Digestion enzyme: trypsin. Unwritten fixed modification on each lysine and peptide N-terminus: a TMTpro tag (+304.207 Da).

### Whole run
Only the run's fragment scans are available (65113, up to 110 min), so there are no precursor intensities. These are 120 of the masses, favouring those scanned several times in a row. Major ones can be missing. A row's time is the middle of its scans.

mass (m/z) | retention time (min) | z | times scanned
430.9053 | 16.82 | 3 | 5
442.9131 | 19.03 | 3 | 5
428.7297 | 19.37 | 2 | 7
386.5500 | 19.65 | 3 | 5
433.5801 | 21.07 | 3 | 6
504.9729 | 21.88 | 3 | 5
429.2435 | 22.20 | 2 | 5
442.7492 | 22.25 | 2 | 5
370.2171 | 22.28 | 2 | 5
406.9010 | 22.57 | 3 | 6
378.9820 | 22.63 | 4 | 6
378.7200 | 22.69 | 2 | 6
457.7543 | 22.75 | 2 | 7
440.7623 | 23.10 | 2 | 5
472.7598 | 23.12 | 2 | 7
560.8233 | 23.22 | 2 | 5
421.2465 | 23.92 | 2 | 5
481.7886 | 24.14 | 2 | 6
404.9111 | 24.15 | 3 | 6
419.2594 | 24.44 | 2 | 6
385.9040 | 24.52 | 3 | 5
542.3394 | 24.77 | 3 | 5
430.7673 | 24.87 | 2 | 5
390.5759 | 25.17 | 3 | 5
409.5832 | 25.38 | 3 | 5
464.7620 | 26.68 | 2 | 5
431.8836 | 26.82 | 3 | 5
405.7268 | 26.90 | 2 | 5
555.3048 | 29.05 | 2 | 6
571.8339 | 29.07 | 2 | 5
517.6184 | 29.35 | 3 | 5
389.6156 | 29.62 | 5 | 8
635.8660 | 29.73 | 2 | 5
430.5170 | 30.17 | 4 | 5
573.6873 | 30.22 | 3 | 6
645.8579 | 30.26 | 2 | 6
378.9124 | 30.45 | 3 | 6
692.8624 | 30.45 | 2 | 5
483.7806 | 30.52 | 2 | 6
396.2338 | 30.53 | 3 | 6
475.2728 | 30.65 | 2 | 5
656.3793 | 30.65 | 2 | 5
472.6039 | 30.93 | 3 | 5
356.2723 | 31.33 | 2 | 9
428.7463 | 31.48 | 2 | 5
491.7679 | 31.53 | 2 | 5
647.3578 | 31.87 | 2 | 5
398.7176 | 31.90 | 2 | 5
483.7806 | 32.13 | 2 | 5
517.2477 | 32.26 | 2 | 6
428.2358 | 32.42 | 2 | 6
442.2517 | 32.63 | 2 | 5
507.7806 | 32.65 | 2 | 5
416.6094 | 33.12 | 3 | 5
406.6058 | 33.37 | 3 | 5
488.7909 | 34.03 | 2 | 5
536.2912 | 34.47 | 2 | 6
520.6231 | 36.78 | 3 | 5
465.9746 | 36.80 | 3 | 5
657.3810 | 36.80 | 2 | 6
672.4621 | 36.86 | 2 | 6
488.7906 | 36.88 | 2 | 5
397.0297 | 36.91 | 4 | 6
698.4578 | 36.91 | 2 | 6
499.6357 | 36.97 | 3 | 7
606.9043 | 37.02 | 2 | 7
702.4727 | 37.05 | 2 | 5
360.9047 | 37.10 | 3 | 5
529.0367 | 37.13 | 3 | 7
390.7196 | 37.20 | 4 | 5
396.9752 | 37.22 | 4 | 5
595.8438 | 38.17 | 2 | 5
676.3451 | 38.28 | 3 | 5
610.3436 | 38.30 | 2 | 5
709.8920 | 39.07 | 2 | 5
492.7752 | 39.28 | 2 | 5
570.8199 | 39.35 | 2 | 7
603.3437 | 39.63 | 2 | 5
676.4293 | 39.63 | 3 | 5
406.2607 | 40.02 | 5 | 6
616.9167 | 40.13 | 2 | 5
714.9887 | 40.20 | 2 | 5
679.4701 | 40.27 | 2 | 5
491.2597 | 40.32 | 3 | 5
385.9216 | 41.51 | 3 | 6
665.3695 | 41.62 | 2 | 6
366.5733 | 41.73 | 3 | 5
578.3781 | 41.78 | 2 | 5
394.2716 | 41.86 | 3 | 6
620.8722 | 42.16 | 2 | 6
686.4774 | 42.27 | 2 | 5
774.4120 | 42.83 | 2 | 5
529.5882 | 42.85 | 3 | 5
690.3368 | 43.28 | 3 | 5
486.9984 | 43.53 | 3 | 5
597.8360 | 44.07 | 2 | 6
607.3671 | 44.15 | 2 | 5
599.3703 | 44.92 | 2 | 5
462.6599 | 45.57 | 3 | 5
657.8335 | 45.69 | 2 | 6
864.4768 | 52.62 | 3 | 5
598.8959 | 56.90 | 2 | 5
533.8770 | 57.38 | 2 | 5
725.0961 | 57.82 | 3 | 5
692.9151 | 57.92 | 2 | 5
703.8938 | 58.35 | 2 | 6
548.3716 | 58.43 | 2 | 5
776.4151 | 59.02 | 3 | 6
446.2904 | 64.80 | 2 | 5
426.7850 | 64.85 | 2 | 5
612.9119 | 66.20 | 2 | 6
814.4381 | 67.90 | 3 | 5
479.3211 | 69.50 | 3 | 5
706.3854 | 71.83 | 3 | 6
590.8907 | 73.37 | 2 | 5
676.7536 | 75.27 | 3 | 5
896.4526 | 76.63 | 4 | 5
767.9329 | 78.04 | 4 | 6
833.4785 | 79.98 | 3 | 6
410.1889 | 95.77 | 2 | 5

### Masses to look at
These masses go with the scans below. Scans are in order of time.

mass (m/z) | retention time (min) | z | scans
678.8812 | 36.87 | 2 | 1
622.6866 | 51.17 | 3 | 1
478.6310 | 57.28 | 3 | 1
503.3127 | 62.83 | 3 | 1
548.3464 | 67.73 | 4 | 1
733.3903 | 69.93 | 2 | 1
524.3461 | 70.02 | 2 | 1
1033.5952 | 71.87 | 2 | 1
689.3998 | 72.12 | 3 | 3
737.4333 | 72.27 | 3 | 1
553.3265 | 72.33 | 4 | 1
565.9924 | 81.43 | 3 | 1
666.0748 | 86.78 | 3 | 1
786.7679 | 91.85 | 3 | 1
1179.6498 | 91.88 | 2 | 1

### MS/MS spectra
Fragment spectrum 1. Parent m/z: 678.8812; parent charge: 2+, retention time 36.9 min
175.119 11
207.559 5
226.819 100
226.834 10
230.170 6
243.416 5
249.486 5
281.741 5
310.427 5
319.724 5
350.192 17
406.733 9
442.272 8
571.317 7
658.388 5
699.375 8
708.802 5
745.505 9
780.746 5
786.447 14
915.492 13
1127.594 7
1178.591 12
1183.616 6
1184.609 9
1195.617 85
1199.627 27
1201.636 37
Plausible peptides:
- HEQLLQER, high
Peaks accounted for: y1 = 175.119, b4²⁺ = 406.733, b1 = 442.272, b2 = 571.317, y5 = 658.388, b3 = 699.375, y6 = 786.447, y7 = 915.492

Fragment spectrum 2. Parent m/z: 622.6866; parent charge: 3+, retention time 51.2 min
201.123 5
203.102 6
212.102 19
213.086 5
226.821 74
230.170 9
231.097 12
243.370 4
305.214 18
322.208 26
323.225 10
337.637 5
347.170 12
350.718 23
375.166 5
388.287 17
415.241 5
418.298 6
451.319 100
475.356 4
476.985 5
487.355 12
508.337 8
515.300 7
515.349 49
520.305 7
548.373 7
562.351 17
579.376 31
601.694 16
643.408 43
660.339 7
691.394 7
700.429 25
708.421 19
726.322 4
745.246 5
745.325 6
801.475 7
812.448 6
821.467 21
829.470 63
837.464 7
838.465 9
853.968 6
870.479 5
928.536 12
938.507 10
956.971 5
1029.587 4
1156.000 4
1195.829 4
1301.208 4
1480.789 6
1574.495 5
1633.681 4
Plausible peptides:
- PIQGEVTEEQK, high
Peaks accounted for: int VT = 201.123, int TE-CO = 203.102, int TE-H2O = 213.086, int TE = 231.097, intact tag = 305.214, y1 = 451.319, a2 = 487.355, b2 = 515.349, y2-NH3 = 562.351, y2 = 579.376, b3 = 643.408, y3-NH3 = 691.394, b4 = 700.429, y3 = 708.421, a5 = 801.475, b5-NH3 = 812.448, b5 = 829.470, y4 = 837.464, b6 = 928.536, y5 = 938.507, b7 = 1029.587

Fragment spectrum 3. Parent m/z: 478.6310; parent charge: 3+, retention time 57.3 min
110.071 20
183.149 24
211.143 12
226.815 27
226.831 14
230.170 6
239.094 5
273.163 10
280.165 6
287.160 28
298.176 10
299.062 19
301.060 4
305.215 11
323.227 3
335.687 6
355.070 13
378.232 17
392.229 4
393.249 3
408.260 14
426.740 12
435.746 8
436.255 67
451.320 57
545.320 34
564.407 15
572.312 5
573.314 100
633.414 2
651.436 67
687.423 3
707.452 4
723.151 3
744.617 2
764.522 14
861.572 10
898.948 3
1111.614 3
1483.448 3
Plausible peptides:
- MHPLSIK, high
Peaks accounted for: Imm-H = 110.071, int PL-CO = 183.149, int PL = 211.143, int PLS-H2O = 280.165, b2²⁺ = 287.160, int PLS = 298.176, intact tag = 305.215, b3²⁺ = 335.687, b4²⁺ = 392.229, a1 = 408.260, b5-H2O²⁺ = 426.740, b5²⁺ = 435.746, b1 = 436.255, y1 = 451.320, a2 = 545.320, y2 = 564.407, b2 = 573.314, y3 = 651.436, y4 = 764.522, y5 = 861.572

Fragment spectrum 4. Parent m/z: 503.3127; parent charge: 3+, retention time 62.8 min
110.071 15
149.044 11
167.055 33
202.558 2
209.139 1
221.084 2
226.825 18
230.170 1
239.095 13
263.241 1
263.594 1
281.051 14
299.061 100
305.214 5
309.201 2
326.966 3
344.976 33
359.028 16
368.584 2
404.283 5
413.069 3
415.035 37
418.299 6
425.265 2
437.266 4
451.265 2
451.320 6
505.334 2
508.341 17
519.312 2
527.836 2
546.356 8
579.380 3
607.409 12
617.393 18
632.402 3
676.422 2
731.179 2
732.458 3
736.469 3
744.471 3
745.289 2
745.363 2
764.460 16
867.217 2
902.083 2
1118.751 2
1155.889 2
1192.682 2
Plausible peptides:
- LQAFHVGK, high
Peaks accounted for: Imm-H = 110.071, intact tag = 305.214, b1 = 418.299, b5²⁺ = 451.265, y1 = 451.320, y2 = 508.341, b2 = 546.356, y3 = 607.409, b3 = 617.393, a4 = 736.469, y4 = 744.471, b4 = 764.460

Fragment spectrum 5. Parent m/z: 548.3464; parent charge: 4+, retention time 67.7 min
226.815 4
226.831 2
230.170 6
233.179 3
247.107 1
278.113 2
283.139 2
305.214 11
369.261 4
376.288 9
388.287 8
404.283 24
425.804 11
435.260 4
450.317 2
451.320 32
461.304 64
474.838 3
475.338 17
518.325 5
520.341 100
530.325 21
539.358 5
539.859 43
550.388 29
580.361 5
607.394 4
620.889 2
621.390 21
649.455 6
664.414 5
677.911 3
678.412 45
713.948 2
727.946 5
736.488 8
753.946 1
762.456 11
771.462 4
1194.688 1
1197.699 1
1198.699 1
Plausible peptides:
- KLVEYNVSVVK, high
Peaks accounted for: int YN = 278.113, intact tag = 305.214, b1²⁺ = 369.261, b2²⁺ = 425.804, y1 = 451.320, b3²⁺ = 475.338, b4²⁺ = 539.859, y2 = 550.388, b5²⁺ = 621.390, y3 = 649.455, b6²⁺ = 678.412, b7²⁺ = 727.946, y4 = 736.488, b8-H2O²⁺ = 762.456, b8²⁺ = 771.462

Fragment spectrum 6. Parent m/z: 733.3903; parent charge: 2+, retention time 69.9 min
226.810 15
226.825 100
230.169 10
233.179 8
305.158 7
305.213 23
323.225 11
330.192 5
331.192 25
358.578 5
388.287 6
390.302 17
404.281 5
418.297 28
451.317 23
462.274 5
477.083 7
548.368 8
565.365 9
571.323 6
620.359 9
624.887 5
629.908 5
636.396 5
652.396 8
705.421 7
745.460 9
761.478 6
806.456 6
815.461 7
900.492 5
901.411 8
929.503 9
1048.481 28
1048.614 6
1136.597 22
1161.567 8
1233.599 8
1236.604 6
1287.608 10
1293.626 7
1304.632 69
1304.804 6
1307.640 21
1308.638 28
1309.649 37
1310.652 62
Plausible peptides:
- IFSYNQSFR, fairly high
Peaks accounted for: y2-NH3 = 305.158, intact tag = 305.213, a1 = 390.302, b1 = 418.297, b2 = 565.365, b3 = 652.396, b4 = 815.461, y7 = 901.411, b5 = 929.503, y8 = 1048.481

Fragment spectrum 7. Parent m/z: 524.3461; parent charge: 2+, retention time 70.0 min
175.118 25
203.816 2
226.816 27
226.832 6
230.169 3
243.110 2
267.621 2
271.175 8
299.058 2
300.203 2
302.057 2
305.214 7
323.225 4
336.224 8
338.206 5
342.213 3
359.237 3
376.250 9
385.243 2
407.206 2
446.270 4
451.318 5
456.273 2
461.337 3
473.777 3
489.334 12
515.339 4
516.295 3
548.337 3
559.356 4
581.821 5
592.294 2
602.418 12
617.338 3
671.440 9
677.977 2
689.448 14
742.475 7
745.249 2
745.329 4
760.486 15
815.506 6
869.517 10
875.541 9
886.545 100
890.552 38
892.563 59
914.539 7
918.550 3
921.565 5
Plausible peptides:
- AILSALR, fairly high
Peaks accounted for: y1 = 175.118, y2-NH3 = 271.175, intact tag = 305.214, y3-NH3 = 342.213, y3 = 359.237, b1 = 376.250, int ILSA = 385.243, y4 = 446.270, a2 = 461.337, b2 = 489.334, precursor-H2O²⁺ = 515.339, y5 = 559.356, b3 = 602.418, b4-H2O = 671.440, b4 = 689.448, b5-H2O = 742.475, b5 = 760.486

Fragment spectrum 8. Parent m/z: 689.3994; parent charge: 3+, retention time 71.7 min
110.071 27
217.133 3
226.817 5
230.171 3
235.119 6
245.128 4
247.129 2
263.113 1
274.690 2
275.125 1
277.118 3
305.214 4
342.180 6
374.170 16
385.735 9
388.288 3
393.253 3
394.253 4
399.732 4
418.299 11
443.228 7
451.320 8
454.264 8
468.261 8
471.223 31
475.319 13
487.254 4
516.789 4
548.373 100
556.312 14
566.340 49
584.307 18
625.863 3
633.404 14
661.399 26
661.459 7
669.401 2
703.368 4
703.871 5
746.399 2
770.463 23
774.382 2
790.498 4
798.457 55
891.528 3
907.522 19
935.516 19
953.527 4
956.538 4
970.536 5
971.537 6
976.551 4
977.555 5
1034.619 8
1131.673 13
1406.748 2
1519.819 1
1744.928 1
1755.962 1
Plausible peptides:
- LGWHHPPFEIPK, high
Peaks accounted for: Imm-H = 110.071, int PF-CO = 217.133, int HP = 235.119, int PF = 245.128, int HH-CO = 247.129, y2²⁺ = 274.690, int HH = 275.125, int FE = 277.118, intact tag = 305.214, int PPF = 342.180, int PFE = 374.170, b4²⁺ = 399.732, b1 = 418.299, y1 = 451.320, b5²⁺ = 468.261, int PPFE = 471.223, b2 = 475.319, int PFEI = 487.254, b6²⁺ = 516.789, y2 = 548.373, b7-H2O²⁺ = 556.312, y7²⁺ = 566.340, int PPFEI = 584.307, y8-H2O²⁺ = 625.863, a3 = 633.404, b3 = 661.399, y3 = 661.459, b9²⁺ = 703.368, b9²⁺+i = 703.871, a4 = 770.463, y4 = 790.498, b4 = 798.457, a5 = 907.522, b5 = 935.516, y6 = 1034.619, y7 = 1131.673

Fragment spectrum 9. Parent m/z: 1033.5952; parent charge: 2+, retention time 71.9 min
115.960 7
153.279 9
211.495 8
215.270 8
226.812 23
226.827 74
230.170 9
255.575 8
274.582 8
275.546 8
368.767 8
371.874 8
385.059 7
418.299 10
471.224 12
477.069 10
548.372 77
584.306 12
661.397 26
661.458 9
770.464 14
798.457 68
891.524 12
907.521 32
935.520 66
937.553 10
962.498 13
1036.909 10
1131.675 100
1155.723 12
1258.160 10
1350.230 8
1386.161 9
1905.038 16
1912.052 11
Same neutral mass as scan 8, in a different charge state and at about the same time. The peaks in common include scan 8's b1, b3, b4, b5, y2, y3 and y7.
Plausible peptides:
- LGWHHPPFEIPK, high
Peaks accounted for: b1 = 418.299, int PPFE = 471.224, y2 = 548.372, int PPFEI = 584.306, b3 = 661.397, y3 = 661.458, a4 = 770.464, b4 = 798.457, a5 = 907.521, b5 = 935.520, y7 = 1131.675

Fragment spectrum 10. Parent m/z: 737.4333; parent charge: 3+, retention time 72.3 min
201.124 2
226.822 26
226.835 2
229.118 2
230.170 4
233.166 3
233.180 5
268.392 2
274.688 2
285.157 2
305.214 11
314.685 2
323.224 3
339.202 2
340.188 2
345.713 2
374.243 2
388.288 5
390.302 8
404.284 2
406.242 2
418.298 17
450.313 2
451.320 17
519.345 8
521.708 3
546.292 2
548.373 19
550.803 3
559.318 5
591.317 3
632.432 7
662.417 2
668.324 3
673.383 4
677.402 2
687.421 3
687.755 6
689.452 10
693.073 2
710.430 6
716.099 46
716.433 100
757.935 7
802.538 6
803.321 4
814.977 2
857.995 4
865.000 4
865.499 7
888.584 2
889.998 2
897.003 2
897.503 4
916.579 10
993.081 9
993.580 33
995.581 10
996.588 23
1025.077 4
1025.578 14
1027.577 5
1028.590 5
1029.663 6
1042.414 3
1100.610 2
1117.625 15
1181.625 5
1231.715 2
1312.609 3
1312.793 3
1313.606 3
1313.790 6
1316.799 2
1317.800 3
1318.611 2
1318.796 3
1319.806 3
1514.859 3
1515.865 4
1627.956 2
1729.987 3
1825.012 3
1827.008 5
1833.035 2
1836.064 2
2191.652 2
Plausible peptides:
- ITIGLNLPSGEM(+15.99)GRK, high
Peaks accounted for: intact tag = 305.214, y4-CH4SO²⁺ = 374.243, a1 = 390.302, y4²⁺ = 406.242, b1 = 418.298, y1 = 451.320, b2 = 519.345, y8-CH4SO²⁺ = 559.318, y8²⁺ = 591.317, b3 = 632.432, b4 = 689.452, precursor-CH4SO³⁺ = 716.099, precursor-CH4SO³⁺+i = 716.433, b5 = 802.538, y14-CH4SO²⁺ = 865.000, y14-CH4SO²⁺+i = 865.499, a6 = 888.584, y14²⁺ = 897.003, y14²⁺+i = 897.503, b6 = 916.579, b7 = 1029.663, y8-CH4SO = 1117.625, y8 = 1181.625, y12-CH4SO = 1514.859, y12-CH4SO+i = 1515.865

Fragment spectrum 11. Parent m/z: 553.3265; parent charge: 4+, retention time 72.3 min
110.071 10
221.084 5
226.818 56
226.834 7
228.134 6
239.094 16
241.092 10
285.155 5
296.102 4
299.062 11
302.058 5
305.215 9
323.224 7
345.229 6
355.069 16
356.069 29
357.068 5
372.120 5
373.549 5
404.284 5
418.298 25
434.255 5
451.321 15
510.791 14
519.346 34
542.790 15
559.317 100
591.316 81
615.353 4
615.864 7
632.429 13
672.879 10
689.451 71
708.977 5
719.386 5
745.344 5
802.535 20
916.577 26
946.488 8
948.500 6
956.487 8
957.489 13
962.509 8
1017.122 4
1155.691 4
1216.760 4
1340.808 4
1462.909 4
Same neutral mass as scan 10, at another charge and at about the same time. The peaks in common include scan 10's b1, b2, b3, b4, b5, b6, y1 and y8²⁺.
Plausible peptides:
- ITIGLNLPSGEM(+15.99)GRK, high
Peaks accounted for: int LN = 228.134, int GLN = 285.155, intact tag = 305.215, b1 = 418.298, y1 = 451.321, y7-CH4SO²⁺ = 510.791, b2 = 519.346, y7²⁺ = 542.790, y8-CH4SO²⁺ = 559.317, y8²⁺ = 591.316, b3 = 632.429, b4 = 689.451, b5 = 802.535, b6 = 916.577

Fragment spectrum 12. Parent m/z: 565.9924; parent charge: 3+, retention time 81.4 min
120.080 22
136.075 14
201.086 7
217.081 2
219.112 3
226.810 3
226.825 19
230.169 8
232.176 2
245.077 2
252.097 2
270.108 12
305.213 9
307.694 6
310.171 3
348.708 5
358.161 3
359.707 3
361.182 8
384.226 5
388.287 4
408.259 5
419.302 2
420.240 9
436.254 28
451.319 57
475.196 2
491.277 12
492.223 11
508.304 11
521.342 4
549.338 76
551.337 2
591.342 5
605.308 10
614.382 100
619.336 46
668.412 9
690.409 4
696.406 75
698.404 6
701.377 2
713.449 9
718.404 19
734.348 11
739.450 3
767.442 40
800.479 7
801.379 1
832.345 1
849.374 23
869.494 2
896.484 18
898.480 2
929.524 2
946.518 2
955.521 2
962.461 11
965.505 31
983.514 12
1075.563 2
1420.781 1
Plausible peptides:
- MLFAESVYK, high
Peaks accounted for: Imm-F = 120.080, Imm-Y = 136.075, int AE = 201.086, int ES = 217.081, int FA = 219.112, intact tag = 305.213, y2²⁺ = 307.694, a1 = 408.259, b1 = 436.254, y1 = 451.319, a2 = 521.342, b2 = 549.338, y2 = 614.382, a3 = 668.412, b3 = 696.406, y3 = 713.449, a4 = 739.450, b4 = 767.442, y4 = 800.479, b5 = 896.484, y5 = 929.524, a6 = 955.521, b6-H2O = 965.505, b6 = 983.514

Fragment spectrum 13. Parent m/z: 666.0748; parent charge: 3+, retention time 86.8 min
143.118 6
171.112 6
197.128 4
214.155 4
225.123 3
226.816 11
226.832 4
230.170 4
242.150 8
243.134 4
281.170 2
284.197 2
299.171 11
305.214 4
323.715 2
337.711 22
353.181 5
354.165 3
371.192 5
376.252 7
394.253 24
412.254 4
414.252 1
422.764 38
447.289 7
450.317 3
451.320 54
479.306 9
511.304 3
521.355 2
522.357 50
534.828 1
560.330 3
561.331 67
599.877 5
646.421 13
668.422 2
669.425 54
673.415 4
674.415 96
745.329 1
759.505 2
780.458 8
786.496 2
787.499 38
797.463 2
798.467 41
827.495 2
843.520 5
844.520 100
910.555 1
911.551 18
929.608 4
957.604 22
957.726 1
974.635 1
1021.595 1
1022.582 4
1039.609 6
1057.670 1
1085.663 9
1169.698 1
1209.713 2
Plausible peptides:
- AANIIGIQIEFAK, high
Peaks accounted for: int IG-CO = 143.118, int IG = 171.112, int IQ-CO = 214.155, int IE-H2O = 225.123, int IQ = 242.150, int IE = 243.134, int IIG = 284.197, int ANI = 299.171, intact tag = 305.214, int QIE-H2O = 353.181, int QIE = 371.192, b1 = 376.252, int ANII = 412.254, b2 = 447.289, y1 = 451.320, y6-H2O²⁺ = 511.304, y2 = 522.357, b3 = 561.331, a4 = 646.421, y3 = 669.425, b4 = 674.415, a5 = 759.505, y4-H2O = 780.458, b5 = 787.499, y4 = 798.467, b6-NH3 = 827.495, b6 = 844.520, y5 = 911.551, a7 = 929.608, b7 = 957.604, y6-H2O = 1021.595, y6-NH3 = 1022.582, y6 = 1039.609, a8 = 1057.670, b8 = 1085.663, y8 = 1209.713

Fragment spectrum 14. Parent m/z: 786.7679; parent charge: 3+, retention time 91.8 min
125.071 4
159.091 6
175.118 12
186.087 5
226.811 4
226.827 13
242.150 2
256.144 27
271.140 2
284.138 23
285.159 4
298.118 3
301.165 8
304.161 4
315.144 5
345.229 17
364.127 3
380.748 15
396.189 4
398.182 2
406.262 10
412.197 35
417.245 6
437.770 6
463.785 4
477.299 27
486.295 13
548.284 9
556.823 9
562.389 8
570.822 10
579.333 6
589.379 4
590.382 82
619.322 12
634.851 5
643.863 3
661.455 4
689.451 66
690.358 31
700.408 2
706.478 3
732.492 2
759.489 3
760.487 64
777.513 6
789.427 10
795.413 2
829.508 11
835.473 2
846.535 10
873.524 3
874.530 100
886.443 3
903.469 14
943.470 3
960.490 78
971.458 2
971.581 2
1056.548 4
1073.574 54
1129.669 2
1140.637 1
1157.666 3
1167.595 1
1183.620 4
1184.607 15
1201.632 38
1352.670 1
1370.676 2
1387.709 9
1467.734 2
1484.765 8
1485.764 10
Plausible peptides:
- TALVANPWQLGNVAAMLER, high
Peaks accounted for: Imm-W = 159.091, y1 = 175.118, int AN = 186.087, int QL = 242.150, int PW-CO = 256.144, int GNV = 271.140, int PW = 284.138, y2 = 304.161, int WQ = 315.144, int NPW = 398.182, b1 = 406.262, int PWQ = 412.197, y3 = 417.245, b2 = 477.299, y4 = 548.284, a3 = 562.389, b3 = 590.382, y5 = 619.322, a4 = 661.455, b4 = 689.451, y6 = 690.358, a5 = 732.492, b5 = 760.487, y7 = 789.427, a6 = 846.535, b6 = 874.530, y8-NH3 = 886.443, y8 = 903.469, y9-NH3 = 943.470, y9 = 960.490, b7 = 971.581, y10-NH3 = 1056.548, y10 = 1073.574, a8 = 1129.669, b8-NH3 = 1140.637, b8 = 1157.666, y11-H2O = 1183.620, y11-NH3 = 1184.607, y11 = 1201.632, y12-NH3 = 1370.676, y12 = 1387.709, y13-NH3 = 1467.734, y13 = 1484.765, y13+i = 1485.764

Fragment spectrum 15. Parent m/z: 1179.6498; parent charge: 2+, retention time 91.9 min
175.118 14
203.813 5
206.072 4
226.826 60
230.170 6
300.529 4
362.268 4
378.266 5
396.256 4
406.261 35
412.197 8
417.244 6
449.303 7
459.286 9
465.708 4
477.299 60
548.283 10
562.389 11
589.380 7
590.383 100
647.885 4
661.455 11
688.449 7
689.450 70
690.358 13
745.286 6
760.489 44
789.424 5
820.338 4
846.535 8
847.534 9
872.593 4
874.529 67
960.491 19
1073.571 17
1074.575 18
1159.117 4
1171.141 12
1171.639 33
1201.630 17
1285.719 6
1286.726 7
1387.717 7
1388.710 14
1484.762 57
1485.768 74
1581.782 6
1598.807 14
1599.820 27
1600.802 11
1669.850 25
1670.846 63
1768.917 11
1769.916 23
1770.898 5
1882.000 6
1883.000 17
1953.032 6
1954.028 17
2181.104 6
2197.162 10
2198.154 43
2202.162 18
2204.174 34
Same neutral mass as scan 14, in a different charge state and at about the same time. Recurring here: that scan's y4, y6, y7, y9, y10, y11, y12 and y13.
Plausible peptides:
- TALVANPWQLGNVAAMLER, high
Peaks accounted for: y1 = 175.118, a1 = 378.266, b1 = 406.261, int PWQ = 412.197, y3 = 417.244, a2 = 449.303, b2-H2O = 459.286, b2 = 477.299, y4 = 548.283, a3 = 562.389, b3 = 590.383, a4 = 661.455, b4 = 689.450, y6 = 690.358, b5 = 760.489, y7 = 789.424, a6 = 846.535, b6 = 874.529, y9 = 960.491, y10 = 1073.571, y10+i = 1074.575, precursor-NH3²⁺ = 1171.141, y11 = 1201.630, b9 = 1285.719, b9+i = 1286.726, y12 = 1387.717, y13 = 1484.762, y13+i = 1485.768, y14-NH3 = 1581.782, y14 = 1598.807, y14+i = 1599.820, y15 = 1669.850, y16 = 1768.917, y17 = 1882.000, y18 = 1953.032

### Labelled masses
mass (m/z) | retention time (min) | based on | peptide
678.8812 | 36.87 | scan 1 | HEQLLQER
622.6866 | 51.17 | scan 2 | PIQGEVTEEQK
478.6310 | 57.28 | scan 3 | MHPLSIK
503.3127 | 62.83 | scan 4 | LQAFHVGK
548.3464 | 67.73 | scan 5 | KLVEYNVSVVK
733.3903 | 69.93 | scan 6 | IFSYNQSFR
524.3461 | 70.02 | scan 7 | AILSALR
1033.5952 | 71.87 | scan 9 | LGWHHPPFEIPK
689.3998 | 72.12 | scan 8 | LGWHHPPFEIPK
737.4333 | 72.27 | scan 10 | ITIGLNLPSGEM(+15.99)GRK
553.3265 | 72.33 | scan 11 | ITIGLNLPSGEM(+15.99)GRK
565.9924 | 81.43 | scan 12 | MLFAESVYK
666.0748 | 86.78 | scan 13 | AANIIGIQIEFAK
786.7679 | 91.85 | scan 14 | TALVANPWQLGNVAAMLER
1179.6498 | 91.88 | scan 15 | TALVANPWQLGNVAAMLER